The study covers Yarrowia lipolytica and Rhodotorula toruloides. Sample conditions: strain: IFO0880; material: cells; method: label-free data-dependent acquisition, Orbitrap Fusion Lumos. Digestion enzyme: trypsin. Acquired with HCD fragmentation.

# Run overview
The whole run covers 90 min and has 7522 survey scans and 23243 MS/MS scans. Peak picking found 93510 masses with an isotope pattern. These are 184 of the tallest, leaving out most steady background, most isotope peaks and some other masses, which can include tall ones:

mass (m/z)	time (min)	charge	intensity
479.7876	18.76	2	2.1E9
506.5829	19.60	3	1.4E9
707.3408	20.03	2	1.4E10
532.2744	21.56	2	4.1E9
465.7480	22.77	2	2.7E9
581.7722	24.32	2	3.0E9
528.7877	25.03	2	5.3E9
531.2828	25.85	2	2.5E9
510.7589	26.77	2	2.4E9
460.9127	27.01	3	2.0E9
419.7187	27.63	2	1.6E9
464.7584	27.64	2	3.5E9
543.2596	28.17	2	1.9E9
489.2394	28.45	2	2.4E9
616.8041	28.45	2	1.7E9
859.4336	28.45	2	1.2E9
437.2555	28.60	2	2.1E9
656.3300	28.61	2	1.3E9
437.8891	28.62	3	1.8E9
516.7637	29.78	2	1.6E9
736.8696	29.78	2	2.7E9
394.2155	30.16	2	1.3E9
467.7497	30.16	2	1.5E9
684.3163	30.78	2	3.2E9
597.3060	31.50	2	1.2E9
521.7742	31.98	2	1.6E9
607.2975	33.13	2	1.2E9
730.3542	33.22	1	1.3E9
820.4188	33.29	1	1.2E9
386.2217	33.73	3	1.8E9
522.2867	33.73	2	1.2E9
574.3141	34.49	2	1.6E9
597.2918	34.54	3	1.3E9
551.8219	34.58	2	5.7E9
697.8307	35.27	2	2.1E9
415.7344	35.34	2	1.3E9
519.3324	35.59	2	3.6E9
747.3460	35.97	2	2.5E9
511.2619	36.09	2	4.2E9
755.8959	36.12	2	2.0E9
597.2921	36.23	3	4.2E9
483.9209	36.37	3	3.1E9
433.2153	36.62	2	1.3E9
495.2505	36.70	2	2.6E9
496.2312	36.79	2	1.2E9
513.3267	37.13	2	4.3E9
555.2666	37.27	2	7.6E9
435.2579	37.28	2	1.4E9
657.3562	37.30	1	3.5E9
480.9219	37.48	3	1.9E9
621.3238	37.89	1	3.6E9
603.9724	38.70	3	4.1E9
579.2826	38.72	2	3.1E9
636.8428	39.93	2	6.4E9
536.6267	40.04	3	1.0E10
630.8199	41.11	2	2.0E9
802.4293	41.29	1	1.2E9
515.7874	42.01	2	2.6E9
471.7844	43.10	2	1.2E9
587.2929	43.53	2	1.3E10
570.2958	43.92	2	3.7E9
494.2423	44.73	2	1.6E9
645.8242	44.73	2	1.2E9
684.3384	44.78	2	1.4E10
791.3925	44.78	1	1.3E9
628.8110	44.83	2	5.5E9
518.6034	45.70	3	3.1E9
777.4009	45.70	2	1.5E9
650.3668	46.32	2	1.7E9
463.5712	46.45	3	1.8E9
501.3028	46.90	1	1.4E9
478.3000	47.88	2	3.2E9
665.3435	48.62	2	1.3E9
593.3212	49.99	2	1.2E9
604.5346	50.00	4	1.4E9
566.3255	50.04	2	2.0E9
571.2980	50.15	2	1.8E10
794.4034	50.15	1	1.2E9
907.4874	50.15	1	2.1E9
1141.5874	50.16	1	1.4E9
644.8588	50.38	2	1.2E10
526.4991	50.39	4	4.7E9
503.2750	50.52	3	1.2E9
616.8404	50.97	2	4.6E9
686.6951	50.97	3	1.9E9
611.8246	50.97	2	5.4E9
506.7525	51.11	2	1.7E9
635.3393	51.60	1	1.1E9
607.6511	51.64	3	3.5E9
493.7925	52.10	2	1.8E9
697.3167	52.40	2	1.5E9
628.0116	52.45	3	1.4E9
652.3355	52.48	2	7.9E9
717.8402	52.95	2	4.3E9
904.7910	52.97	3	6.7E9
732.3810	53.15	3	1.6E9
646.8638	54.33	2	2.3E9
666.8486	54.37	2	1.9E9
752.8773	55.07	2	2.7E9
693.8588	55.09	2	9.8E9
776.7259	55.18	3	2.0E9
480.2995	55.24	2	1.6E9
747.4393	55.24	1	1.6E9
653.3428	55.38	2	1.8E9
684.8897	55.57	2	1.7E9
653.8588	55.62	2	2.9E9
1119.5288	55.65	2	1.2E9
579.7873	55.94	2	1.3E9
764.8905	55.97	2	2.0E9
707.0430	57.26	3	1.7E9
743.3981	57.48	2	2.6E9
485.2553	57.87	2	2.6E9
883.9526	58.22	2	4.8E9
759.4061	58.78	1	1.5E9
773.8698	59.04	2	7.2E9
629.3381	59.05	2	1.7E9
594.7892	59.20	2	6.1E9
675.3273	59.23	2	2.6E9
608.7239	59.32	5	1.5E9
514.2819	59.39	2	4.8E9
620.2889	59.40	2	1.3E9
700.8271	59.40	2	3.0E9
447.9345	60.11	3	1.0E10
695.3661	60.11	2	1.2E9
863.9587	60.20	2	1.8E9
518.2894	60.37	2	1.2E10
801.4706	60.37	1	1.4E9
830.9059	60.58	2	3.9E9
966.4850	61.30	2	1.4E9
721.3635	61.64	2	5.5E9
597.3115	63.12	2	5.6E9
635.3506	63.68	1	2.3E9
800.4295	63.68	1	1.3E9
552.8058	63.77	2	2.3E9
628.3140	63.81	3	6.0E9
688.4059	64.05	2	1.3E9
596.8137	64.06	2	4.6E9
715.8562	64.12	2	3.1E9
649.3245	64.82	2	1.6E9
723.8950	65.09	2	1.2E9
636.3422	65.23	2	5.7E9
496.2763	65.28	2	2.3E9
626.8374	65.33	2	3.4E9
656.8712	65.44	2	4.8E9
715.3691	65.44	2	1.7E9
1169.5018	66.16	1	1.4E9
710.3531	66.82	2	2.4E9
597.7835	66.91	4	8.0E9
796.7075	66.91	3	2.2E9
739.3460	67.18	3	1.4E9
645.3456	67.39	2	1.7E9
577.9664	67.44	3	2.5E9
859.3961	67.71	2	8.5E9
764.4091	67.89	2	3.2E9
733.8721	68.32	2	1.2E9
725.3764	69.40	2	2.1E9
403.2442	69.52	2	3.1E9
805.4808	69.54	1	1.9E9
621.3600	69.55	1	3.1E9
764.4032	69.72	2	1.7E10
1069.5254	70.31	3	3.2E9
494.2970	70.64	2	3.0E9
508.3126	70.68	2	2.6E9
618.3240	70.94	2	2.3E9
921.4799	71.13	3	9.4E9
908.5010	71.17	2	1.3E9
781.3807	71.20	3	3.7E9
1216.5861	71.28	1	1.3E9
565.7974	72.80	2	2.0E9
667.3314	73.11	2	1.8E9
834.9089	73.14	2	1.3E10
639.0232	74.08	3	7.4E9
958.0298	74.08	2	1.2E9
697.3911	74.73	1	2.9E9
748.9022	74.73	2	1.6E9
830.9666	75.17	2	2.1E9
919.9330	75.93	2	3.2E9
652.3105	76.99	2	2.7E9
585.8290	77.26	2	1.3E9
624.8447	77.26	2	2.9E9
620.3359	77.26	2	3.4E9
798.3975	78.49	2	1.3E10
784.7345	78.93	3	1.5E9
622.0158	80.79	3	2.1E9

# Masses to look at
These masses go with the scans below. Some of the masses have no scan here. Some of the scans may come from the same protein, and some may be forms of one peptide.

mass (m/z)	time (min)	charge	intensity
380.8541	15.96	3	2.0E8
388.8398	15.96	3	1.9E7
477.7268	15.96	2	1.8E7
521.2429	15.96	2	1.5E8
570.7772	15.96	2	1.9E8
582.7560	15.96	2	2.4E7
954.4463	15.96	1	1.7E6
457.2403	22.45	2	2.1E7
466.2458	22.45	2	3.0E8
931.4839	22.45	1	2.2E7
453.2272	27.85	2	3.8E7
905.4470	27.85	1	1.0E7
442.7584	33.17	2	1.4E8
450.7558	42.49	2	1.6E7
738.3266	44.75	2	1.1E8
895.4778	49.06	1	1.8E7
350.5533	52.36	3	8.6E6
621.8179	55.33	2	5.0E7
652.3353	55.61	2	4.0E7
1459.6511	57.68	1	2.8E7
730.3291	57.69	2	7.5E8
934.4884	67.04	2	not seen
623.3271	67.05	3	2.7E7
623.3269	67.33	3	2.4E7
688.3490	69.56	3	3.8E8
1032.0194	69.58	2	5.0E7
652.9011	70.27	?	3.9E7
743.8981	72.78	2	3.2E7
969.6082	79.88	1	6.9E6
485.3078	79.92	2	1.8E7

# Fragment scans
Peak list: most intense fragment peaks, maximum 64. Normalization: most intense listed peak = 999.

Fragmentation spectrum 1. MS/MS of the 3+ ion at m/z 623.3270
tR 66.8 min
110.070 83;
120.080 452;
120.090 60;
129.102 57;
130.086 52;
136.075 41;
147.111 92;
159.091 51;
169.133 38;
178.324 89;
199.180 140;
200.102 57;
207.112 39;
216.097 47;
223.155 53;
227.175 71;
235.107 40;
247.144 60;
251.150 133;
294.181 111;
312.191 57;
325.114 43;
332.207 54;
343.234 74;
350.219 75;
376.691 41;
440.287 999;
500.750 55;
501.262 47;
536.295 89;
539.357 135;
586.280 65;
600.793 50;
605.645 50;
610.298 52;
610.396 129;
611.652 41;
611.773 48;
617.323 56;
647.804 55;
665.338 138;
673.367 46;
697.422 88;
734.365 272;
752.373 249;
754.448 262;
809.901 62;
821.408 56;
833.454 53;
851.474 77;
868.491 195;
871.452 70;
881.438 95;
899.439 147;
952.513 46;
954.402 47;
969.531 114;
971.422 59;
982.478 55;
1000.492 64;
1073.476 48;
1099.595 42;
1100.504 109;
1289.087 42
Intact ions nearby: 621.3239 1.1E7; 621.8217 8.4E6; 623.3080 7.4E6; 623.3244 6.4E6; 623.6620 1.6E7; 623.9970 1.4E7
Top hit: HLVWESFTNGSAVPPVK, probability 0.99
From: Uncharacterized protein (AAT19DRAFT_14177, A0A2T0AAW8)
Peak labels: immonium H 110.070 | immonium F 120.080 | y(1)-H2O 129.102 | y(1)-NH3 130.086 | y(1) 147.111 | immonium W 159.091 | int(SF-CO) 207.112 | int(TN) 216.097 | a(2) 223.155 | int(SF) 235.107 | b(2) 251.150 | int(VPP) 294.181 | b(3)-H2O 332.207 | y(3) 343.234 | b(3) 350.219 | b(6)(2+) 376.691 | y(4) 440.287 | b(8)(2+) 500.750 | b(4) 536.295 | y(5) 539.357 | b(10)(2+) 586.280 | y(6) 610.396 | p-H2O(3+) 617.323 | b(5) 665.338 | y(7) 697.422 | b(6)-H2O 734.365 | b(6) 752.373 | y(8) 754.448 | y(9)-NH3 851.474 | y(9) 868.491 | a(7) 871.452 | b(7)-H2O 881.438 | b(7) 899.439 | y(10)-NH3 952.513 | y(10) 969.531 | b(8)-H2O 982.478 | b(8) 1000.492 | y(11)-NH3 1099.595

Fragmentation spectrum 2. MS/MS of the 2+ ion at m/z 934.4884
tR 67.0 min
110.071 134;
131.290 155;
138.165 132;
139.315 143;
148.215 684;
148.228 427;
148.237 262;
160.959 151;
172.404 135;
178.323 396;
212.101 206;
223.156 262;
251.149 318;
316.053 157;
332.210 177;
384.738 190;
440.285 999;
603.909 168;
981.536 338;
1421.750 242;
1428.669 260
Top hit: HLVWESFTNGSAVPPVK, probability 0.60
From: Uncharacterized protein (AAT19DRAFT_14177, A0A2T0AAW8), if the peptide is right
Peak labels: immonium H 110.071 | a(2) 223.156 | b(2) 251.149 | b(3)-H2O 332.210 | y(4) 440.285 | b(13) 1428.669

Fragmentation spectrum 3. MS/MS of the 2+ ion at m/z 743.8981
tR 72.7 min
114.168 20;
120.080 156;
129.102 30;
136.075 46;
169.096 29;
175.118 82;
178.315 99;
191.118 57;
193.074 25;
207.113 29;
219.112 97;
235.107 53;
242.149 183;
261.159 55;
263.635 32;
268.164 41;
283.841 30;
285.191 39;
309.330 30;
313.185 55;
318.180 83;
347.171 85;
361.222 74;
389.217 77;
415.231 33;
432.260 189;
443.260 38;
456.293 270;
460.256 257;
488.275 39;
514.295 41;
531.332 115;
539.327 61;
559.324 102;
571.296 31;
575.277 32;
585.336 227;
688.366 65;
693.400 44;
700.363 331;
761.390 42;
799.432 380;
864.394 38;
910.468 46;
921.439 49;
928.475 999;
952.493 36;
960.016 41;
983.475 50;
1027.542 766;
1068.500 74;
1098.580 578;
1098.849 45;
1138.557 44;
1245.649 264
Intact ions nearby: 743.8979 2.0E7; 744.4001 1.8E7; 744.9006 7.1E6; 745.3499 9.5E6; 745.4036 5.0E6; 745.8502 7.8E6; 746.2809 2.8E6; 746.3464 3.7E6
Top hit: AGIFAVQ(+0.98)VDEPAIR, probability 0.99
From: 5-methyltetrahydropteroyltriglutamate--homocysteine S-methyltransferase (AAT19DRAFT_9825, A0A2T0A131)
Peak labels: immonium F 120.080 | int(PA) 169.096 | y(1) 175.118 | int(FA-CO) 191.118 | int(FA) 219.112 | b(3) 242.149 | int(IF) 261.159 | int(GIF) 318.180 | a(4) 361.222 | b(4) 389.217 | a(5) 432.260 | y(4) 456.293 | b(5) 460.256 | a(6) 531.332 | b(6) 559.324 | y(5) 585.336 | b(7) 688.366 | y(6) 700.363 | y(7) 799.432 | y(8)-H2O 910.468 | y(8) 928.475 | y(9) 1027.542 | y(10) 1098.580 | y(11) 1245.649

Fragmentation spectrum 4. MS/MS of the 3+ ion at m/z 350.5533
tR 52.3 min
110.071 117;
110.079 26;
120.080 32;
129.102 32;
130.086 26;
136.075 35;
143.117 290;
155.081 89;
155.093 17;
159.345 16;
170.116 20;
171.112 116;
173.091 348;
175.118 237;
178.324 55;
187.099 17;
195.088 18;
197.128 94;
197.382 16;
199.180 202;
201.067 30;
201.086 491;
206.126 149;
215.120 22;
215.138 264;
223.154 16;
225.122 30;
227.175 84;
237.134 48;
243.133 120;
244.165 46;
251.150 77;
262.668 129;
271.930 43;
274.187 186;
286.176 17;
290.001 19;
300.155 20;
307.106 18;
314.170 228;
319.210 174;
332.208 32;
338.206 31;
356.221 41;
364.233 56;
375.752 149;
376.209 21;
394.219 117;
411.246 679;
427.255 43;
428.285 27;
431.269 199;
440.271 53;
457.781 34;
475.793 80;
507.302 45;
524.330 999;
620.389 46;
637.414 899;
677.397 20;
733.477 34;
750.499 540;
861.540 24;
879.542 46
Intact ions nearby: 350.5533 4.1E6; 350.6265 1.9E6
Top hit: VAELLLHVR, probability 0.99
From: RSC complex subunit Rsc9 (AAT19DRAFT_14188, A0A2T0AB17)
Peak labels: immonium H 110.071 | a(2) 143.117 | b(2) 171.112 | int(AE-CO) 173.091 | y(1) 175.118 | int(LL-CO) 199.180 | int(AE) 201.086 | y(3)(2+) 206.126 | int(EL-CO) 215.138 | int(LH-CO) 223.154 | int(EL-H2O) 225.122 | int(LL) 227.175 | int(HV) 237.134 | int(EL) 243.133 | int(LH) 251.150 | y(4)(2+) 262.668 | y(2) 274.187 | b(3) 300.155 | int(AEL) 314.170 | y(5)(2+) 319.210 | int(LLH) 364.233 | y(6)(2+) 375.752 | y(3)-NH3 394.219 | y(3) 411.246 | int(AELL) 427.255 | y(7)-H2O(2+) 431.269 | y(7)(2+) 440.271 | y(8)(2+) 475.793 | y(4)-NH3 507.302 | y(4) 524.330 | y(5)-NH3 620.389 | y(5) 637.414 | y(6)-NH3 733.477 | y(6) 750.499 | y(7) 879.542

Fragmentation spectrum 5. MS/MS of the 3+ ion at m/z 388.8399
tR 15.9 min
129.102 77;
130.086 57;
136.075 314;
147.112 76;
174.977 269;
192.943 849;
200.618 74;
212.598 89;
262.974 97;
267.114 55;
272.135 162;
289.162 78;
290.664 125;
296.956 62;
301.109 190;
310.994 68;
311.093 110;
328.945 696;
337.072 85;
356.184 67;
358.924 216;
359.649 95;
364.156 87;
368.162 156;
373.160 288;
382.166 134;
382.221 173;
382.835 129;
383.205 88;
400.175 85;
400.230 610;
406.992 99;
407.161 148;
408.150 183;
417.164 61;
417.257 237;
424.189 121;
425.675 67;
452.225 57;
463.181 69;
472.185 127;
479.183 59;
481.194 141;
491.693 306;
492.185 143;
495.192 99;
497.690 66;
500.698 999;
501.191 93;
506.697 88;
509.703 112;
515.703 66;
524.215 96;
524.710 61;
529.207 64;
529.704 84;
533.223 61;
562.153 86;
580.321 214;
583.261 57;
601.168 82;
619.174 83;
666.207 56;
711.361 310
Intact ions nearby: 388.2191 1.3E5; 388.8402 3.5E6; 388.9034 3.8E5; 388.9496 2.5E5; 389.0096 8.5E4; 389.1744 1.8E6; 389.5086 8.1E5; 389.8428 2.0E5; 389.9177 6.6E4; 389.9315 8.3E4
Top hit: VSQDMYNRK plus an aluminium ion in place of three protons (+23.958 Da), site not determined, probability 0.90
From: 5-methyltetrahydropteroyltriglutamate--homocysteine S-methyltransferase (AAT19DRAFT_9825, A0A2T0A131)
Peak labels: y(1)-H2O 129.102 | y(1)-NH3 130.086 | immonium Y 136.075 | y(1) 147.112 | y(3)-NH3(2+) 200.618 | y(4)(2+) 290.664 | y(5)(2+) 356.184 | p-H2O(3+) 382.835 | y(3)-NH3 400.230 | y(6)-NH3(2+) 417.164 | y(3) 417.257 | y(6)(2+) 425.675 | y(7)-NH3(2+) 481.194 | b(8)-H2O(2+) 500.698 | b(8)-NH3(2+) 501.191 | b(8)(2+) 509.703 | y(8)-H2O(2+) 524.215 | y(8)-NH3(2+) 524.710 | y(8)(2+) 533.223 | int(QD(+23.96)MY) 562.153 | y(4) 580.321 | y(5) 711.361

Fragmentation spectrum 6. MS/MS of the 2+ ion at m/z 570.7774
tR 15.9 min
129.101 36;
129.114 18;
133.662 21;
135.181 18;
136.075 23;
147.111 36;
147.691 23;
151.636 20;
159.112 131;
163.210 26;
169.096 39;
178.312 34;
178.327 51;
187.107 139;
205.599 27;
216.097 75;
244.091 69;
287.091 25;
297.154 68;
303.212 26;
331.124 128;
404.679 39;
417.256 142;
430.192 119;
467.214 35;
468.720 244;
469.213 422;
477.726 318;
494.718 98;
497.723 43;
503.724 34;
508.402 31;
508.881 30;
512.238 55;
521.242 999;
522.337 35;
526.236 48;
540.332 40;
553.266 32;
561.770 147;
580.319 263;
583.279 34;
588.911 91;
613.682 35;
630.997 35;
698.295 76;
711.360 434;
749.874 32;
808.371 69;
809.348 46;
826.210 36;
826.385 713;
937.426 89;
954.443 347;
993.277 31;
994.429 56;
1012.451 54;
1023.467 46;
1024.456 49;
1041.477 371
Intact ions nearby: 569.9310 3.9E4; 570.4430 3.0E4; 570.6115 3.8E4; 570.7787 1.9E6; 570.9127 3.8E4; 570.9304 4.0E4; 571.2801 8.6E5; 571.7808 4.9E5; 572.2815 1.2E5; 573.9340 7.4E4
Against scan 5, this peptide measures about 23.96 Da lighter. Shared peaks include that scan's y(1), y(3), y(4) and y(5). Moved by the same mass, divided by the ion's charge: that scan's b(8)(2+) to 497.723, y(8)(2+) to 521.242.
Top hit: VSQDMYNRK, probability 0.99
From: 5-methyltetrahydropteroyltriglutamate--homocysteine S-methyltransferase (AAT19DRAFT_9825, A0A2T0A131)
Peak labels: y(1)-H2O 129.101 | immonium R 129.114 | immonium Y 136.075 | y(1) 147.111 | a(2) 159.112 | b(2)-H2O 169.096 | b(2) 187.107 | int(SQ) 216.097 | int(QD) 244.091 | b(3)-H2O 297.154 | y(2) 303.212 | int(SQD) 331.124 | y(3) 417.256 | b(4) 430.192 | y(7)-H2O(2+) 468.720 | y(7)-NH3(2+) 469.213 | y(7)(2+) 477.726 | b(8)(2+) 497.723 | y(8)-H2O(2+) 512.238 | y(8)(2+) 521.242 | p-H2O(2+) 561.770 | y(4) 580.319 | y(5) 711.360 | y(6)-H2O 808.371 | y(6) 826.385 | y(7)-NH3 937.426 | y(7) 954.443 | y(8)-H2O 1023.467 | y(8)-NH3 1024.456 | y(8) 1041.477

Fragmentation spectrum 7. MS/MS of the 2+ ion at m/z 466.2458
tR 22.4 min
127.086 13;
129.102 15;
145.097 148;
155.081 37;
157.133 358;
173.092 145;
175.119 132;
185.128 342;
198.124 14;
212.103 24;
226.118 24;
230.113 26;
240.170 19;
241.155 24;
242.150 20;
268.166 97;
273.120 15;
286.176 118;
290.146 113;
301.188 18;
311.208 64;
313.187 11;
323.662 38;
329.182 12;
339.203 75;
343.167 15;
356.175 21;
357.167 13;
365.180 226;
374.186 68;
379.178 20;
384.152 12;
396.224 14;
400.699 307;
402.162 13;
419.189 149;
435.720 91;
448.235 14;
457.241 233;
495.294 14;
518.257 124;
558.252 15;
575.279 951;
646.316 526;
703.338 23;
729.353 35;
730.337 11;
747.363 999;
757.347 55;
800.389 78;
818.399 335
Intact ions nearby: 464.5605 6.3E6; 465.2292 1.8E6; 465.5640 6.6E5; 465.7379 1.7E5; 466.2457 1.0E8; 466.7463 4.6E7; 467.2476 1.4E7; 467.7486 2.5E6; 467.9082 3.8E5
Top hit: LATAGVEDR, probability 0.99
From: 5-methyltetrahydropteroyltriglutamate--homocysteine S-methyltransferase (AAT19DRAFT_9825, A0A2T0A131)
Peak labels: int(AT-CO) 145.097 | int(AT-H2O) 155.081 | a(2) 157.133 | int(AT) 173.092 | y(1) 175.119 | b(2) 185.128 | int(TAG-H2O) 212.103 | int(TAG) 230.113 | b(3)-H2O 268.166 | y(2)-NH3 273.120 | b(3) 286.176 | y(2) 290.146 | y(6)(2+) 323.662 | int(TAGV) 329.182 | b(4)-H2O 339.203 | y(7)-H2O(2+) 365.180 | y(7)(2+) 374.186 | b(5)-H2O 396.224 | y(8)-H2O(2+) 400.699 | y(3)-NH3 402.162 | y(3) 419.189 | p-H2O(2+) 457.241 | b(6)-H2O 495.294 | y(4) 518.257 | y(5)-NH3 558.252 | y(5) 575.279 | y(6) 646.316 | y(7)-H2O 729.353 | y(7)-NH3 730.337 | y(7) 747.363 | y(8)-H2O 800.389 | y(8) 818.399

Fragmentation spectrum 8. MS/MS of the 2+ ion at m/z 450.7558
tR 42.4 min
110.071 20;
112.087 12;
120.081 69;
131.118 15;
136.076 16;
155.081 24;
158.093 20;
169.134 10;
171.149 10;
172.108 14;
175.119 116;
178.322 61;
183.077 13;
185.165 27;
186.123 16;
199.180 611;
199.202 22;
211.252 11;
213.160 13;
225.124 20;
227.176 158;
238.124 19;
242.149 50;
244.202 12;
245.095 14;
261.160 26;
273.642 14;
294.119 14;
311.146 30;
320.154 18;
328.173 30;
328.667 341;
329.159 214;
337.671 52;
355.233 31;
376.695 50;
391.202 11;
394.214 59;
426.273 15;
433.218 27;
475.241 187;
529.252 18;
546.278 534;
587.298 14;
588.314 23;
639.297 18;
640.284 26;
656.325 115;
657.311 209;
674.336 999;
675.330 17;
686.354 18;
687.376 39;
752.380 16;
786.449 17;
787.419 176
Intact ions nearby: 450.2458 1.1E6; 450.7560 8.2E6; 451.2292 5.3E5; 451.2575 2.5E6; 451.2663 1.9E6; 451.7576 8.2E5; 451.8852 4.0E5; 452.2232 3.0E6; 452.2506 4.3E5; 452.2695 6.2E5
Top hit: LLQAFH(+15.99)R, probability 0.90
From: 5-methyltetrahydropteroyltriglutamate--homocysteine S-methyltransferase (AAT19DRAFT_9825, A0A2T0A131)
Peak labels: immonium H 110.071 | immonium R-NH3 112.087 | immonium F 120.081 | y(1)-NH3 158.093 | y(1) 175.119 | a(2) 199.180 | b(2) 227.176 | int(LQ) 242.149 | y(4)(2+) 273.642 | y(2)-NH3 311.146 | y(2) 328.173 | y(5)-NH3(2+) 329.159 | y(5)(2+) 337.671 | b(3) 355.233 | y(6)(2+) 394.214 | b(4) 426.273 | y(3) 475.241 | y(4)-NH3 529.252 | y(4) 546.278 | y(5)-NH3 657.311 | y(5) 674.336 | y(6) 787.419

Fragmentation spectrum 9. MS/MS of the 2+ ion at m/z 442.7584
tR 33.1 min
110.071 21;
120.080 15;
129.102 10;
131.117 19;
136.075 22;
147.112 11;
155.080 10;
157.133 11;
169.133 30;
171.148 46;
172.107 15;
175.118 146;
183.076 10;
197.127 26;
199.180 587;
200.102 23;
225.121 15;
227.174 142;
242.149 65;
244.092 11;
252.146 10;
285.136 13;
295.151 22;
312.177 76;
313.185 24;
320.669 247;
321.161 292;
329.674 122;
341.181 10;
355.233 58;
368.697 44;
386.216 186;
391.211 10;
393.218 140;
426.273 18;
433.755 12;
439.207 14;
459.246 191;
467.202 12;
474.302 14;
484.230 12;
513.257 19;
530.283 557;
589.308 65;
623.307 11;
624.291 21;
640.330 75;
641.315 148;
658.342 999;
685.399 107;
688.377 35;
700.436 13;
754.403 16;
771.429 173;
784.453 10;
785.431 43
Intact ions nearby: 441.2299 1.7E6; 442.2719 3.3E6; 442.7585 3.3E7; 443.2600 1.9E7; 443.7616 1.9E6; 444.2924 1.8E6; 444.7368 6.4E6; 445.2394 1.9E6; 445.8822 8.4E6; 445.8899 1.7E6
Compared with scan 8, the neutral mass is about 15.99 Da lighter. Shared peaks include that scan's b(2), b(3), b(4) and y(1). Shifted by that mass, divided by the ion's charge: that scan's y(2) to 312.177, y(3) to 459.246, y(4) to 530.283, y(5) to 658.342, y(5)(2+) to 329.674.
Top hit: LLQAFHR, probability 0.99
From: 5-methyltetrahydropteroyltriglutamate--homocysteine S-methyltransferase (AAT19DRAFT_9825, A0A2T0A131)
Peak labels: immonium H 110.071 | immonium F 120.080 | int(QA-CO) 172.107 | y(1) 175.118 | a(2) 199.180 | int(QA) 200.102 | b(2) 227.174 | int(LQ) 242.149 | int(FH) 285.136 | y(2)-NH3 295.151 | y(2) 312.177 | int(LQA) 313.185 | y(5)-NH3(2+) 321.161 | y(5)(2+) 329.674 | b(3) 355.233 | y(6)(2+) 386.216 | b(4) 426.273 | p-H2O(2+) 433.755 | y(3) 459.246 | int(QAFH) 484.230 | y(4)-NH3 513.257 | y(4) 530.283 | y(5)-NH3 641.315 | y(5) 658.342 | y(6)-NH3 754.403 | y(6) 771.429

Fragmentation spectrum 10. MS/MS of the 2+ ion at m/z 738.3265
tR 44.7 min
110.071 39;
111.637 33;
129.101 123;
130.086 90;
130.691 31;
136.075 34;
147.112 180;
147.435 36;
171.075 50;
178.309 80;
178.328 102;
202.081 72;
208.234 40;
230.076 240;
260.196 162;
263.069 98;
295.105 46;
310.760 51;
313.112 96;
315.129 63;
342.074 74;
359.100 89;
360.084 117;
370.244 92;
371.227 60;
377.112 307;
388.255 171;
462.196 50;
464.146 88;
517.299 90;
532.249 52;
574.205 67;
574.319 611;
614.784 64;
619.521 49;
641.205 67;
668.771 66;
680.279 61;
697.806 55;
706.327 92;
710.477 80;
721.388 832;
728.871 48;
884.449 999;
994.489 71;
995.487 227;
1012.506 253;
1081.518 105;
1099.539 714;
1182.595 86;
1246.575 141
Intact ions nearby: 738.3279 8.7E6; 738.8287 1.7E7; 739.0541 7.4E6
Top hit: NDM(+15.99)SQYFGEQLK, probability 0.99
From: 5-methyltetrahydropteroyltriglutamate--homocysteine S-methyltransferase (AAT19DRAFT_9825, A0A2T0A131)
Peak labels: y(1)-H2O 129.101 | y(1)-NH3 130.086 | immonium Y 136.075 | y(1) 147.112 | a(2) 202.081 | b(2) 230.076 | y(2) 260.196 | int(DM(+15.99)) 263.069 | b(3)-CH4SO 313.112 | int(GEQ) 315.129 | b(3)-H2O 359.100 | b(3)-NH3 360.084 | y(3)-H2O 370.244 | y(3)-NH3 371.227 | b(3) 377.112 | y(3) 388.255 | int(FGEQ) 462.196 | b(4) 464.146 | y(4) 517.299 | y(5) 574.319 | y(10)-H2O(2+) 614.784 | p-CH4SO(2+) 706.327 | y(6) 721.388 | y(7) 884.449 | y(8)-H2O 994.489 | y(8)-NH3 995.487 | y(8) 1012.506 | y(9) 1099.539 | y(10) 1246.575

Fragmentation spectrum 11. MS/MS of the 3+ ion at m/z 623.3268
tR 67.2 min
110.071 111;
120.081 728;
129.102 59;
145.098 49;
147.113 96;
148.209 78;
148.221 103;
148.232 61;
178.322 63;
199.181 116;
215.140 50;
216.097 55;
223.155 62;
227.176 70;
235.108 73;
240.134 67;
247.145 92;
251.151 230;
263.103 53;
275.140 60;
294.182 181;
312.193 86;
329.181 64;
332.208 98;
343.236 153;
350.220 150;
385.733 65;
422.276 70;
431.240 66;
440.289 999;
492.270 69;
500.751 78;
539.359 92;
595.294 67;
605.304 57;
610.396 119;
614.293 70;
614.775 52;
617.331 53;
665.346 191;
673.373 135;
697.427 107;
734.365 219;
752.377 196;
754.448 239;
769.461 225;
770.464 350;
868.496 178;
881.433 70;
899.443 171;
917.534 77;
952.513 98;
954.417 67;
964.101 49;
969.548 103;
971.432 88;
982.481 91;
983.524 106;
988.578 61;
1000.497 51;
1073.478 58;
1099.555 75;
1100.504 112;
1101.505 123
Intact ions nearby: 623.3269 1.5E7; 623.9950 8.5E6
Same precursor as scan 1 and at about the same time. The peaks in common include that scan's y(3), y(4), y(5), y(6), y(7), y(8), y(9) and y(10).
Top hit: HLVWESFTNGSAVPPVK, probability 0.99
From: Uncharacterized protein (AAT19DRAFT_14177, A0A2T0AAW8)
Peak labels: immonium H 110.071 | immonium F 120.081 | y(1)-H2O 129.102 | y(1) 147.113 | int(TN) 216.097 | a(2) 223.155 | int(SF) 235.108 | b(2) 251.151 | int(VPP) 294.182 | b(3)-H2O 332.208 | y(3) 343.236 | b(3) 350.220 | y(4)-H2O 422.276 | y(4) 440.289 | b(8)(2+) 500.751 | y(5) 539.359 | y(6) 610.396 | p-H2O(3+) 617.331 | b(5) 665.346 | y(7) 697.427 | b(6)-H2O 734.365 | b(6) 752.377 | y(8) 754.448 | y(9) 868.496 | b(7)-H2O 881.433 | b(7) 899.443 | y(10)-NH3 952.513 | y(10) 969.548 | b(8)-H2O 982.481 | b(8) 1000.497

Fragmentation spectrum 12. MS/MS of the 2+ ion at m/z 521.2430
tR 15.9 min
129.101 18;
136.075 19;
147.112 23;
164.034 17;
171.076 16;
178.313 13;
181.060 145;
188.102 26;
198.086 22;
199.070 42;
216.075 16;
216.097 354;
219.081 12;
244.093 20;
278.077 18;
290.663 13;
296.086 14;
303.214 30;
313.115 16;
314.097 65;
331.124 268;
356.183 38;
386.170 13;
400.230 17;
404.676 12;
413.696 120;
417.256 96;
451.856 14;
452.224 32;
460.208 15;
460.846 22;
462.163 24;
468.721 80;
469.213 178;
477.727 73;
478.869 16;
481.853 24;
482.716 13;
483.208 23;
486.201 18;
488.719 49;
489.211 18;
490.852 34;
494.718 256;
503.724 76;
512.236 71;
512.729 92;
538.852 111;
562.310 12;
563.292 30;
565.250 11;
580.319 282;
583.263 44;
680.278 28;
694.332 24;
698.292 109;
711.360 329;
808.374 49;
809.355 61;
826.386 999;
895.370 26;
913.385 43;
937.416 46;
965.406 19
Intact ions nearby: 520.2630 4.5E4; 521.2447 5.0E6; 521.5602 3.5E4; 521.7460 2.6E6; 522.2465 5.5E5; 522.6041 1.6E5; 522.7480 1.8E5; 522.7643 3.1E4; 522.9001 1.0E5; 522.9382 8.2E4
Relative to scan 6, this peptide measures about 99.07 Da lighter. The two peak together, so the shorter may have broken off the longer in the ion source. The peaks in common include scan 6's y(1), y(2), y(3), y(4), y(5), y(6) and y(7)(2+). Moved by the same mass: scan 6's b(4) to 331.124 (b(3) here).
Top hit: SQDMYNRK, probability 0.99
From: 5-methyltetrahydropteroyltriglutamate--homocysteine S-methyltransferase (AAT19DRAFT_9825, A0A2T0A131)
Peak labels: y(1)-H2O 129.101 | immonium Y 136.075 | y(1) 147.112 | a(2) 188.102 | b(2)-H2O 198.086 | b(2)-NH3 199.070 | b(2) 216.097 | int(QD) 244.093 | y(4)(2+) 290.663 | y(2) 303.214 | b(3)-H2O 313.115 | b(3)-NH3 314.097 | b(3) 331.124 | y(5)(2+) 356.183 | y(3)-NH3 400.230 | y(6)(2+) 413.696 | y(3) 417.256 | b(4) 462.163 | y(7)-H2O(2+) 468.721 | y(7)-NH3(2+) 469.213 | y(7)(2+) 477.727 | p-H2O(2+) 512.236 | p-NH3(2+) 512.729 | y(4)-H2O 562.310 | y(4)-NH3 563.292 | int(MYNR) 565.250 | y(4) 580.319 | y(5)-NH3 694.332 | y(5) 711.360 | y(6)-H2O 808.374 | y(6)-NH3 809.355 | y(6) 826.386 | b(7) 895.370 | y(7)-NH3 937.416

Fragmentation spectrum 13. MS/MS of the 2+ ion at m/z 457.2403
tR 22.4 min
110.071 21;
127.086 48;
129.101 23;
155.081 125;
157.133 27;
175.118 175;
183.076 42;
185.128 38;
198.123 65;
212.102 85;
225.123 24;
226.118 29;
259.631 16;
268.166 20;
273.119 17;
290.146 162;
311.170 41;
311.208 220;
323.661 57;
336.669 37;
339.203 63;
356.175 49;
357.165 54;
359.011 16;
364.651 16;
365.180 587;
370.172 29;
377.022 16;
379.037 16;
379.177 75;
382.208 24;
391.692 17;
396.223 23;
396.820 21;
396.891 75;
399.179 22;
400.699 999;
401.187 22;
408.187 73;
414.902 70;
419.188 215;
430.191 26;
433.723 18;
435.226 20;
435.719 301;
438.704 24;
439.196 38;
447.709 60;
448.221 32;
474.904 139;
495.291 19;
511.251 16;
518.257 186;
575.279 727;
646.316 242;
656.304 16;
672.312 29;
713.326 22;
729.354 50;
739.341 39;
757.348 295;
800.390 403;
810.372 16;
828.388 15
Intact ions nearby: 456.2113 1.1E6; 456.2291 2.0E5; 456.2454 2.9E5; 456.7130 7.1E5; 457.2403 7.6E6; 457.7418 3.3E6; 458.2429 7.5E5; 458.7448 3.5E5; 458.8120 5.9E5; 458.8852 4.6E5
Against scan 7, this peptide measures about 18.01 Da lighter. The peaks in common include that scan's b(2), y(1), y(2), y(3), y(4), y(5), y(6) and y(6)(2+). Moved by the same mass, divided by the ion's charge: that scan's b(3) to 268.166, y(7) to 729.354, y(7)(2+) to 365.180, y(8) to 800.390.
Top hit: LAT(-18.01)AGVEDR, probability 0.90
From: 5-methyltetrahydropteroyltriglutamate--homocysteine S-methyltransferase (AAT19DRAFT_9825, A0A2T0A131)
Peak labels: int(AT(-18.01)-CO) 127.086 | int(AT(-18.01)) 155.081 | a(2) 157.133 | y(1) 175.118 | b(2) 185.128 | int(T(-18.01)AG) 212.102 | int(AT(-18.01)A) 226.118 | y(4)(2+) 259.631 | b(3) 268.166 | y(2)-NH3 273.119 | y(2) 290.146 | int(T(-18.01)AGV) 311.170 | a(4) 311.208 | y(6)(2+) 323.661 | b(4) 339.203 | y(7)-H2O(2+) 356.175 | y(7)(2+) 365.180 | y(8)-H2O(2+) 391.692 | b(5) 396.223 | y(8)(2+) 400.699 | y(3) 419.188 | b(6) 495.291 | y(4) 518.257 | y(5) 575.279 | y(6) 646.316 | y(7) 729.354 | y(8) 800.390

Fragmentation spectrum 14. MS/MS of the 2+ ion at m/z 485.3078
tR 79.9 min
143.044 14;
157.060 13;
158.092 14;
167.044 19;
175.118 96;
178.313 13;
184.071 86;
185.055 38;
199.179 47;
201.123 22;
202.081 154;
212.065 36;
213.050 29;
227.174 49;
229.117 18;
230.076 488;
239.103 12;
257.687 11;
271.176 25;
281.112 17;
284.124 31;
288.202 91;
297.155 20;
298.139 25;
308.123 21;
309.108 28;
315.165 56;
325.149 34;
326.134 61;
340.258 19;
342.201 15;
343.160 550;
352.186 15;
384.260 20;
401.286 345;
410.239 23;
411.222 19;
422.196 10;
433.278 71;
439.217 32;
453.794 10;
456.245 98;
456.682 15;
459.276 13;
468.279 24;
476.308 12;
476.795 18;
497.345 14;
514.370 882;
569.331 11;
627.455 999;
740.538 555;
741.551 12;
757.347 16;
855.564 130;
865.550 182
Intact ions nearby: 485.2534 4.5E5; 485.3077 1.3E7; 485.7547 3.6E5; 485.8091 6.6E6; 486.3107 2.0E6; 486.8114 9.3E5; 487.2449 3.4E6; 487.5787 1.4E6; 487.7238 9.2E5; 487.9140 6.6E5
Top hit: NDLLILLR, probability 0.99
From: choline-phosphate cytidylyltransferase (Rt10032_c22g6550, A0A511KQA7)
Peak labels: y(1)-NH3 158.092 | y(1) 175.118 | int(LL-CO) 199.179 | int(DL-CO) 201.123 | a(2) 202.081 | b(2)-H2O 212.065 | b(2)-NH3 213.050 | int(LL) 227.174 | int(DL) 229.117 | b(2) 230.076 | y(4)(2+) 257.687 | y(2)-NH3 271.176 | y(2) 288.202 | a(3) 315.165 | b(3)-H2O 325.149 | b(3)-NH3 326.134 | int(LLI) 340.258 | int(DLL) 342.201 | b(3) 343.160 | y(3)-NH3 384.260 | y(3) 401.286 | b(4)-NH3 439.217 | b(4) 456.245 | p-NH3(2+) 476.795 | y(4)-NH3 497.345 | y(4) 514.370 | b(5) 569.331 | y(5) 627.455 | y(6) 740.538 | y(7) 855.564

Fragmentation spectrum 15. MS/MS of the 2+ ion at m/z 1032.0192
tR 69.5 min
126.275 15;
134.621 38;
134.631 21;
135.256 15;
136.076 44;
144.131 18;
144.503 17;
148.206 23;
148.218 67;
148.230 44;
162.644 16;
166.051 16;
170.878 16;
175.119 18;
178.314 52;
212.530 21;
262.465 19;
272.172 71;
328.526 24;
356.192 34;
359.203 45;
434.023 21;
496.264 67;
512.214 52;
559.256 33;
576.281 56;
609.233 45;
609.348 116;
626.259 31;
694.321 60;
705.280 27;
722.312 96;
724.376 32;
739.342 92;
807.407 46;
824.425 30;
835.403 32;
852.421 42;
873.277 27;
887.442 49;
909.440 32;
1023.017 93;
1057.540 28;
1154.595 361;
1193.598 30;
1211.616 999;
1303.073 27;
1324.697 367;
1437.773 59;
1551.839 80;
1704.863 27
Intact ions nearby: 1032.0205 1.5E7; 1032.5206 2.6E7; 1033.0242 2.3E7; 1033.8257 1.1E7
Top hit: YGYQNLIGPGLYDIHSPR, probability 0.99
From: 5-methyltetrahydropteroyltriglutamate--homocysteine S-methyltransferase (AAT19DRAFT_9825, A0A2T0A131)
Peak labels: immonium Y 136.076 | y(1) 175.119 | y(2) 272.172 | int(QNL) 356.192 | y(3) 359.203 | y(4) 496.264 | b(4) 512.214 | b(5)-NH3 609.233 | y(5) 609.348 | b(5) 626.259 | b(6)-NH3 722.312 | y(6) 724.376 | b(6) 739.342 | a(7) 824.425 | b(7)-NH3 835.403 | b(7) 852.421 | y(7) 887.442 | b(8) 909.440 | p-H2O(2+) 1023.017 | y(9) 1057.540 | y(10) 1154.595 | y(11)-H2O 1193.598 | y(11) 1211.616 | y(12) 1324.697 | y(13) 1437.773 | y(14) 1551.839 | b(15) 1704.863

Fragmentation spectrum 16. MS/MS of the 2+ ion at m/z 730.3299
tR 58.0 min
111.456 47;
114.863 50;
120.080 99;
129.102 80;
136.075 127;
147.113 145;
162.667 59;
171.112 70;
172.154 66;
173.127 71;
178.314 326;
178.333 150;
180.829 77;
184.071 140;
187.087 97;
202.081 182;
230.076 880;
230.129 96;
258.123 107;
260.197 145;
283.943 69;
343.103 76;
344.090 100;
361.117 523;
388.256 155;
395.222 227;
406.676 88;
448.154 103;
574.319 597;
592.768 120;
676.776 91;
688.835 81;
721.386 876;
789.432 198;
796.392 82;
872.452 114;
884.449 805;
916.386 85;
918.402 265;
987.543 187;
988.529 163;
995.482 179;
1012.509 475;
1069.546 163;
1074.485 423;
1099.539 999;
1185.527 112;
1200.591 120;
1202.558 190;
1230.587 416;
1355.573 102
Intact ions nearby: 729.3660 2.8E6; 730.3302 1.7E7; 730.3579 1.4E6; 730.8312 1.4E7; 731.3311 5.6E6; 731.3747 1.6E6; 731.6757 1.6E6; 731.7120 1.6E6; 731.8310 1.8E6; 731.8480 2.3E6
Relative to scan 10, the neutral mass is about 15.99 Da lighter. Shared peaks include that scan's y(1), y(2), y(3), y(5), y(6), y(7), y(8) and y(9). Shifted by that mass: that scan's b(3) to 361.117, b(4) to 448.154, y(10) to 1230.587.
Top hit: NDMSQYFGEQLK, probability 0.99
From: 5-methyltetrahydropteroyltriglutamate--homocysteine S-methyltransferase (AAT19DRAFT_9825, A0A2T0A131)
Peak labels: immonium F 120.080 | y(1)-H2O 129.102 | immonium Y 136.075 | y(1) 147.113 | a(2) 202.081 | b(2) 230.076 | y(2) 260.197 | b(3)-H2O 343.103 | b(3)-NH3 344.090 | b(3) 361.117 | y(3) 388.256 | b(4) 448.154 | y(5) 574.319 | y(6) 721.386 | y(7) 884.449 | y(8)-NH3 995.482 | y(8) 1012.509 | y(9) 1099.539 | y(10) 1230.587

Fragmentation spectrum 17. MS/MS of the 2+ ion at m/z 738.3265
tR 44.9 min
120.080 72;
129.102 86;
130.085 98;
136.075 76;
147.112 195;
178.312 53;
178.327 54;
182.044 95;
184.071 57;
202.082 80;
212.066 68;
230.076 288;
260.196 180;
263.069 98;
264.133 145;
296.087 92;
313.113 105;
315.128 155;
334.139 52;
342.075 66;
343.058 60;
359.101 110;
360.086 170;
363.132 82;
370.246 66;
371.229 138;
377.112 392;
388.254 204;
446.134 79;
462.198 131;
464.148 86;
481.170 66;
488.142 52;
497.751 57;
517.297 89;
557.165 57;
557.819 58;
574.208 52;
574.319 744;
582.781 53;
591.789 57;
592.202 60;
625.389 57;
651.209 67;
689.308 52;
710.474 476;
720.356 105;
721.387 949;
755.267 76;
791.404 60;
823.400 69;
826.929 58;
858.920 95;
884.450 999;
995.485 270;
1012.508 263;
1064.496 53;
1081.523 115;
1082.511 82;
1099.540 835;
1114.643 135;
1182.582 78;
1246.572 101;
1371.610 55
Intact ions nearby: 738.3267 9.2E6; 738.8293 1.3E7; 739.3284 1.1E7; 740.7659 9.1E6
The same precursor as scan 10 and at about the same time. Shared peaks include that scan's y(3), y(4), y(5), y(6), y(7), y(8), y(9) and y(10).
Top hit: NDM(+15.99)SQYFGEQLK, probability 0.99
From: 5-methyltetrahydropteroyltriglutamate--homocysteine S-methyltransferase (AAT19DRAFT_9825, A0A2T0A131)
Peak labels: immonium F 120.080 | y(1)-H2O 129.102 | y(1)-NH3 130.085 | immonium Y 136.075 | y(1) 147.112 | a(2) 202.082 | b(2)-H2O 212.066 | b(2) 230.076 | y(2) 260.196 | int(DM(+15.99)) 263.069 | b(3)-CH4SO 313.113 | int(GEQ) 315.128 | int(FGE) 334.139 | b(3)-H2O 359.101 | b(3)-NH3 360.086 | int(M(+15.99)SQ) 363.132 | y(3)-H2O 370.246 | y(3)-NH3 371.229 | b(3) 377.112 | y(3) 388.254 | b(4)-H2O 446.134 | int(FGEQ) 462.198 | b(4) 464.148 | y(8)-H2O(2+) 497.751 | y(4) 517.297 | y(5) 574.319 | b(5) 592.202 | y(6) 721.387 | b(6) 755.267 | y(7) 884.450 | y(8)-NH3 995.485 | y(8) 1012.508 | y(9)-H2O 1081.523 | y(9)-NH3 1082.511 | y(9) 1099.540 | y(10)-CH4SO 1182.582 | y(10) 1246.572

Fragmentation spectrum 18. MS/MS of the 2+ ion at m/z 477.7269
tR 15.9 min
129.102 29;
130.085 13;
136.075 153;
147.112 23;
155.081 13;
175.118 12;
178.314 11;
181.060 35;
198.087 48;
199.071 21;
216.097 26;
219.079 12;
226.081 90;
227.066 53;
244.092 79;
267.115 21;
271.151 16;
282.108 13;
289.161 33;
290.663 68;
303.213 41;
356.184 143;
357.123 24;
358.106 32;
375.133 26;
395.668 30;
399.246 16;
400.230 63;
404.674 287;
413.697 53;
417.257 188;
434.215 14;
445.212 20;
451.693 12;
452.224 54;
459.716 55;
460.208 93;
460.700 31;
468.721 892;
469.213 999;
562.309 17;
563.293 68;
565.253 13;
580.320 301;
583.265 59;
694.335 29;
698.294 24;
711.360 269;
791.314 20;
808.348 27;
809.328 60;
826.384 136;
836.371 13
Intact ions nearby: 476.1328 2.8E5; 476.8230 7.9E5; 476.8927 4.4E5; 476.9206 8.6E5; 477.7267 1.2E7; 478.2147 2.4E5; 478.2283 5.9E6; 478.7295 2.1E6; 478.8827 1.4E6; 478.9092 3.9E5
Relative to scan 12, this peptide measures about 87.03 Da lighter. The two peak together, so the shorter may have broken off the longer in the ion source. Shared peaks include that scan's y(2), y(3), y(4), y(4)(2+), y(5), y(5)(2+), y(6) and y(6)(2+). Shifted by that mass: that scan's b(3) to 244.092 (b(2) here), b(4) to 375.133 (b(3) here).
Top hit: QDMYNRK, probability 0.99
From: 5-methyltetrahydropteroyltriglutamate--homocysteine S-methyltransferase (AAT19DRAFT_9825, A0A2T0A131)
Peak labels: y(1)-H2O 129.102 | y(1)-NH3 130.085 | immonium Y 136.075 | y(1) 147.112 | a(2) 216.097 | b(2)-H2O 226.081 | b(2)-NH3 227.066 | b(2) 244.092 | int(NR) 271.151 | y(4)(2+) 290.663 | y(2) 303.213 | y(5)(2+) 356.184 | b(3)-H2O 357.123 | b(3)-NH3 358.106 | b(3) 375.133 | b(6)-H2O(2+) 395.668 | y(3)-H2O 399.246 | y(3)-NH3 400.230 | b(6)(2+) 404.674 | y(6)(2+) 413.697 | y(3) 417.257 | int(YNR) 434.215 | p-H2O(2+) 468.721 | p-NH3(2+) 469.213 | y(4)-H2O 562.309 | y(4)-NH3 563.293 | int(MYNR) 565.253 | y(4) 580.320 | y(5)-NH3 694.335 | y(5) 711.360 | b(6)-NH3 791.314 | y(6) 826.384

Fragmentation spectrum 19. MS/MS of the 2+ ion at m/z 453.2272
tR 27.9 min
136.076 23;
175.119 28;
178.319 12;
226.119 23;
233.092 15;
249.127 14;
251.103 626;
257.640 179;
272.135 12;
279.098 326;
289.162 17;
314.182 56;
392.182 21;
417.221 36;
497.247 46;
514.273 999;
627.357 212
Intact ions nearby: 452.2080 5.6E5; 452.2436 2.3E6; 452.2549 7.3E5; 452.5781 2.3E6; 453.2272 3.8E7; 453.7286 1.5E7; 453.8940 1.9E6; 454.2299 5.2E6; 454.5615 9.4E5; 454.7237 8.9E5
Top hit: DYLPQNR, probability 0.99
From: a variant or close relative of choline-phosphate cytidylyltransferase (Rt10032_c22g6550, A0A511KQA7)
Peak labels: immonium Y 136.076 | y(1) 175.119 | int(PQ) 226.119 | y(4)-NH3(2+) 249.127 | a(2) 251.103 | y(4)(2+) 257.640 | y(2)-NH3 272.135 | b(2) 279.098 | y(2) 289.162 | y(5)(2+) 314.182 | b(3) 392.182 | y(3) 417.221 | y(4)-NH3 497.247 | y(4) 514.273 | y(5) 627.357

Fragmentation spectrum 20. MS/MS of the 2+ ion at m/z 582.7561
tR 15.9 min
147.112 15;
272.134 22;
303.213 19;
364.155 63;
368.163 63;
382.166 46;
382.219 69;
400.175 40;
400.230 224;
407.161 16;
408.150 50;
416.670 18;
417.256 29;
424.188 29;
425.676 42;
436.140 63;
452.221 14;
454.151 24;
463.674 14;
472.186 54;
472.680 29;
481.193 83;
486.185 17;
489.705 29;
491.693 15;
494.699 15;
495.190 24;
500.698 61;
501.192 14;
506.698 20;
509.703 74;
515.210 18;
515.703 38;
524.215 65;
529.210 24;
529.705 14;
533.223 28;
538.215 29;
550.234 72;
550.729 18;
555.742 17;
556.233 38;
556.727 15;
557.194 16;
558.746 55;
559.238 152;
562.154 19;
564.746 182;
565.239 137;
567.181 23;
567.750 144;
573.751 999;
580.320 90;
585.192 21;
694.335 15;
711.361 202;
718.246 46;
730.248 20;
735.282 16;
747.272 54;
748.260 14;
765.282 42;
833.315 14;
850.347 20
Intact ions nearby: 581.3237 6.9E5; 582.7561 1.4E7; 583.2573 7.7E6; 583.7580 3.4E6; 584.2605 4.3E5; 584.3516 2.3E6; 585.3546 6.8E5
The same neutral mass as scan 5, at another charge and at about the same time. Recurring here: that scan's b(8)(2+), y(1), y(3), y(4), y(5), y(6)(2+) and y(8)(2+).
Top hit: VSQDMYNRK, carrying an aluminium ion in place of three protons (+23.958 Da) at an undetermined site, probability 0.90
From: 5-methyltetrahydropteroyltriglutamate--homocysteine S-methyltransferase (AAT19DRAFT_9825, A0A2T0A131)
Peak labels: y(1) 147.112 | y(2) 303.213 | y(3)-NH3 400.230 | y(6)-H2O(2+) 416.670 | y(3) 417.256 | y(6)(2+) 425.676 | b(4)-H2O 436.140 | b(4) 454.151 | y(7)-NH3(2+) 481.193 | y(7)(2+) 489.705 | b(8)-H2O(2+) 500.698 | b(8)-NH3(2+) 501.192 | b(8)(2+) 509.703 | y(8)-H2O(2+) 524.215 | y(8)(2+) 533.223 | a(5) 557.194 | int(QD(+23.96)MY) 562.154 | b(5)-H2O 567.181 | p-H2O(2+) 573.751 | y(4) 580.320 | b(5) 585.192 | y(5)-NH3 694.335 | y(5) 711.361 | b(6)-H2O 730.248 | b(6) 748.260 | y(6)-NH3 833.315 | y(6) 850.347

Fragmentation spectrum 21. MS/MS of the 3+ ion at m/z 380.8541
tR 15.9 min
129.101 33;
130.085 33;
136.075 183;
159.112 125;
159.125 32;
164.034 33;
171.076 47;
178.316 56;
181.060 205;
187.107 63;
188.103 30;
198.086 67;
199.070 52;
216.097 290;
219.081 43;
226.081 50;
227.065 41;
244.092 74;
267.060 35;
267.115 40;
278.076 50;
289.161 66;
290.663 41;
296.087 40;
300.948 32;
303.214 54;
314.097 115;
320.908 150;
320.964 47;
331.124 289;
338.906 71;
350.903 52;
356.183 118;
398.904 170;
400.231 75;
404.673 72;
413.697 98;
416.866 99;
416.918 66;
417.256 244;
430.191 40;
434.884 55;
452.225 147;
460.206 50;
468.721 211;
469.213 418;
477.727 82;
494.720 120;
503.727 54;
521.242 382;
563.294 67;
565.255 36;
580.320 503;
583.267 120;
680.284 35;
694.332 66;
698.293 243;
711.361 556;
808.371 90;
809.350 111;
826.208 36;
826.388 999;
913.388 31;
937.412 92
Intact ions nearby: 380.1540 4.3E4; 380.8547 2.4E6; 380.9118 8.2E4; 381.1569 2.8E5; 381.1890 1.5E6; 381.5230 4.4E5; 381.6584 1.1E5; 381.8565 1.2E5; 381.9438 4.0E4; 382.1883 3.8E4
Same neutral mass as scan 6, at another charge and at about the same time. The peaks in common include scan 6's b(4), y(2), y(3), y(4), y(5), y(6), y(7)(2+) and y(8)(2+).
Top hit: VSQDMYNRK, probability 0.99
From: 5-methyltetrahydropteroyltriglutamate--homocysteine S-methyltransferase (AAT19DRAFT_9825, A0A2T0A131)
Peak labels: y(1)-H2O 129.101 | y(1)-NH3 130.085 | immonium Y 136.075 | a(2) 159.112 | b(2) 187.107 | int(SQ-CO) 188.103 | int(SQ-H2O) 198.086 | int(SQ) 216.097 | int(QD) 244.092 | y(4)(2+) 290.663 | y(2) 303.214 | int(SQD) 331.124 | y(5)(2+) 356.183 | y(3)-NH3 400.231 | y(6)(2+) 413.697 | y(3) 417.256 | b(4) 430.191 | y(7)-H2O(2+) 468.721 | y(7)-NH3(2+) 469.213 | y(7)(2+) 477.727 | y(8)(2+) 521.242 | y(4)-NH3 563.294 | int(MYNR) 565.255 | y(4) 580.320 | y(5)-NH3 694.332 | y(5) 711.361 | y(6)-H2O 808.371 | y(6) 826.388 | y(7)-NH3 937.412

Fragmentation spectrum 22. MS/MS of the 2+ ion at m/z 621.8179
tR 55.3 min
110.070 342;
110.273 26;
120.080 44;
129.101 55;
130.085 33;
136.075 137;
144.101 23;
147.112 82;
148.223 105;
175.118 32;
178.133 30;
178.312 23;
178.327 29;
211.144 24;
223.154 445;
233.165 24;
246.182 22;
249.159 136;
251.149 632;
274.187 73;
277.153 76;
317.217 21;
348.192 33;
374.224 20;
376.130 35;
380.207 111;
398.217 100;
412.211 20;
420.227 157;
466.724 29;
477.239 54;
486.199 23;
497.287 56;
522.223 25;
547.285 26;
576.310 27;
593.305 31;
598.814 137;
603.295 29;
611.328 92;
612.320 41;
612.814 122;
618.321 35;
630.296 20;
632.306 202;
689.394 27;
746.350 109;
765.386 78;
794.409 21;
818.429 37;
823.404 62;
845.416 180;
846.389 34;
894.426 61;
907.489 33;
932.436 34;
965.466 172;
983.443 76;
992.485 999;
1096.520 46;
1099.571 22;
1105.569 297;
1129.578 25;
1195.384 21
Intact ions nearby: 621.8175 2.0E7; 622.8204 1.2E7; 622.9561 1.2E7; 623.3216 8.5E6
Top hit: HLFVNPDCGLK, probability 0.99
From: 5-methyltetrahydropteroyltriglutamate--homocysteine S-methyltransferase (AAT19DRAFT_9825, A0A2T0A131)
Peak labels: immonium H 110.070 | immonium F 120.080 | y(1)-H2O 129.101 | y(1)-NH3 130.085 | y(1) 147.112 | a(2) 223.154 | b(2) 251.149 | y(3) 317.217 | b(3)-H2O 380.207 | b(3) 398.217 | b(7)(2+) 412.211 | y(4) 420.227 | int(PDCGL) 486.199 | b(4) 497.287 | b(5) 611.328 | p-H2O(2+) 612.814 | y(6) 632.306 | y(7) 746.350 | b(7) 823.404 | y(8) 845.416 | b(9) 983.443 | y(9) 992.485 | b(10) 1096.520 | y(10) 1105.569

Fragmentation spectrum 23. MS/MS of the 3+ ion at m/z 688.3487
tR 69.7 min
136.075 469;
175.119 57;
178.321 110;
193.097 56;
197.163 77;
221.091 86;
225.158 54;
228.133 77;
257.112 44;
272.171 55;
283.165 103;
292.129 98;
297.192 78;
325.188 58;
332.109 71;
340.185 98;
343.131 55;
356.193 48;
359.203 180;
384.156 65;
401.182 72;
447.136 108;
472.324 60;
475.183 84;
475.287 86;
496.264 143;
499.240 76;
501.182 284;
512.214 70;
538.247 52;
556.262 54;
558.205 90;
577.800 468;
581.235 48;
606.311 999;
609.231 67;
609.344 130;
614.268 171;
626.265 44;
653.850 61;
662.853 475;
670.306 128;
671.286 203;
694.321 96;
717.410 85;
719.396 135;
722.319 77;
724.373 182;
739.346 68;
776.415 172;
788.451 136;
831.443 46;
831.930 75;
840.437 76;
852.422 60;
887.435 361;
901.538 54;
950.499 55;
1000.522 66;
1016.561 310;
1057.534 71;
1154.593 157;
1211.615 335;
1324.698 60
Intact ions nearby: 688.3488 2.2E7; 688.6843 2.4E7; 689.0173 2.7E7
Same neutral mass as scan 15, at another charge and at about the same time. Shared peaks include that scan's y(4), y(5), y(6), y(7), y(9), y(10), y(11) and y(12).
Top hit: YGYQNLIGPGLYDIHSPR, probability 0.99
From: 5-methyltetrahydropteroyltriglutamate--homocysteine S-methyltransferase (AAT19DRAFT_9825, A0A2T0A131)
Peak labels: immonium Y 136.075 | y(1) 175.119 | a(2) 193.097 | b(2) 221.091 | int(NL) 228.133 | y(2) 272.171 | int(YQ) 292.129 | int(IGPG) 325.188 | int(QNL) 356.193 | y(3) 359.203 | b(3) 384.156 | y(4) 496.264 | b(4) 512.214 | y(10)(2+) 577.800 | y(11)(2+) 606.311 | b(5)-NH3 609.231 | y(5) 609.344 | y(12)-H2O(2+) 653.850 | y(12)(2+) 662.853 | y(13)(2+) 719.396 | b(6)-NH3 722.319 | y(6) 724.373 | b(6) 739.346 | y(14)(2+) 776.415 | y(15)-H2O(2+) 831.443 | y(15)-NH3(2+) 831.930 | y(15)(2+) 840.437 | b(7) 852.422 | y(7) 887.435 | y(8) 1000.522 | y(9) 1057.534 | y(10) 1154.593 | y(11) 1211.615 | y(12) 1324.698

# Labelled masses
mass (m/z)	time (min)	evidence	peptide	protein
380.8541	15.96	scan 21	VSQDMYNRK	5-methyltetrahydropteroyltriglutamate--homocysteine S-methyltransferase (A0A2T0A131)
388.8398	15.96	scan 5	VSQDMYNRK plus an aluminium ion in place of three protons (+23.958 Da), site not determined	5-methyltetrahydropteroyltriglutamate--homocysteine S-methyltransferase (A0A2T0A131)
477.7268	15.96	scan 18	QDMYNRK	5-methyltetrahydropteroyltriglutamate--homocysteine S-methyltransferase (A0A2T0A131)
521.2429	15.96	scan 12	SQDMYNRK	5-methyltetrahydropteroyltriglutamate--homocysteine S-methyltransferase (A0A2T0A131)
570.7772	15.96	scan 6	VSQDMYNRK	5-methyltetrahydropteroyltriglutamate--homocysteine S-methyltransferase (A0A2T0A131)
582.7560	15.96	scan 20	VSQDMYNRK with an aluminium ion in place of three protons (+23.958 Da); the site is not settled	5-methyltetrahydropteroyltriglutamate--homocysteine S-methyltransferase (A0A2T0A131)
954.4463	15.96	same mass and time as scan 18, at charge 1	QDMYNRK	5-methyltetrahydropteroyltriglutamate--homocysteine S-methyltransferase (A0A2T0A131)
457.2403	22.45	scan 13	LAT(-18.01)AGVEDR	5-methyltetrahydropteroyltriglutamate--homocysteine S-methyltransferase (A0A2T0A131)
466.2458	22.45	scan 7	LATAGVEDR	5-methyltetrahydropteroyltriglutamate--homocysteine S-methyltransferase (A0A2T0A131)
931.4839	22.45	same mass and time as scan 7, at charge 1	LATAGVEDR	5-methyltetrahydropteroyltriglutamate--homocysteine S-methyltransferase (A0A2T0A131)
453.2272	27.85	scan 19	DYLPQNR	a variant or close relative of choline-phosphate cytidylyltransferase (A0A511KQA7)
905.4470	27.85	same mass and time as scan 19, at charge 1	DYLPQNR	a variant or close relative of choline-phosphate cytidylyltransferase (A0A511KQA7)
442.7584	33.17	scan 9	LLQAFHR	5-methyltetrahydropteroyltriglutamate--homocysteine S-methyltransferase (A0A2T0A131)
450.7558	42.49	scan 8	LLQAFH(+15.99)R	5-methyltetrahydropteroyltriglutamate--homocysteine S-methyltransferase (A0A2T0A131)
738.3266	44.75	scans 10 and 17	NDM(+15.99)SQYFGEQLK	5-methyltetrahydropteroyltriglutamate--homocysteine S-methyltransferase (A0A2T0A131)
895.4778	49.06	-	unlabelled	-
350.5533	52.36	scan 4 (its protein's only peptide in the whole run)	VAELLLHVR	RSC complex subunit Rsc9 (A0A2T0AB17) (rests on one peptide)
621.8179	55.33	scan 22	HLFVNPDCGLK	5-methyltetrahydropteroyltriglutamate--homocysteine S-methyltransferase (A0A2T0A131)
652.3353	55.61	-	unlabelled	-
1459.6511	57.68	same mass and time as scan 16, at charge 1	NDMSQYFGEQLK	5-methyltetrahydropteroyltriglutamate--homocysteine S-methyltransferase (A0A2T0A131)
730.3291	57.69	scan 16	NDMSQYFGEQLK	5-methyltetrahydropteroyltriglutamate--homocysteine S-methyltransferase (A0A2T0A131)
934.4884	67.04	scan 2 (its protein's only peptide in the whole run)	HLVWESFTNGSAVPPVK (uncertain)	Uncharacterized protein (A0A2T0AAW8), if the peptide is right (rests on one peptide)
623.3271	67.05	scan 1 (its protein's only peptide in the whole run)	HLVWESFTNGSAVPPVK	Uncharacterized protein (A0A2T0AAW8) (rests on one peptide)
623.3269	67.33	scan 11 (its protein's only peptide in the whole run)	HLVWESFTNGSAVPPVK	Uncharacterized protein (A0A2T0AAW8) (rests on one peptide)
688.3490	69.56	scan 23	YGYQNLIGPGLYDIHSPR	5-methyltetrahydropteroyltriglutamate--homocysteine S-methyltransferase (A0A2T0A131)
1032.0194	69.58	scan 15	YGYQNLIGPGLYDIHSPR	5-methyltetrahydropteroyltriglutamate--homocysteine S-methyltransferase (A0A2T0A131)
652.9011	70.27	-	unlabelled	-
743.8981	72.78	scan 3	AGIFAVQ(+0.98)VDEPAIR	5-methyltetrahydropteroyltriglutamate--homocysteine S-methyltransferase (A0A2T0A131)
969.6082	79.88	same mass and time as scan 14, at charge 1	NDLLILLR	choline-phosphate cytidylyltransferase (A0A511KQA7)
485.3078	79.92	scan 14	NDLLILLR	choline-phosphate cytidylyltransferase (A0A511KQA7)

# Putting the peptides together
- Scans 3, 5, 6, 7, 8, 9, 10, 12, 13, 15, 16, 17, 18, 20, 21, 22 and 23: 9 peptides of 5-methyltetrahydropteroyltriglutamate--homocysteine S-methyltransferase (AAT19DRAFT_9825, A0A2T0A131). These scans cover residues 410-418, 499-510, 602-615, 638-646, 684-708 and 731-741 of its 767 residues.
- Scans 14 and 19: 2 peptides of choline-phosphate cytidylyltransferase (Rt10032_c22g6550, A0A511KQA7) or of its close relatives.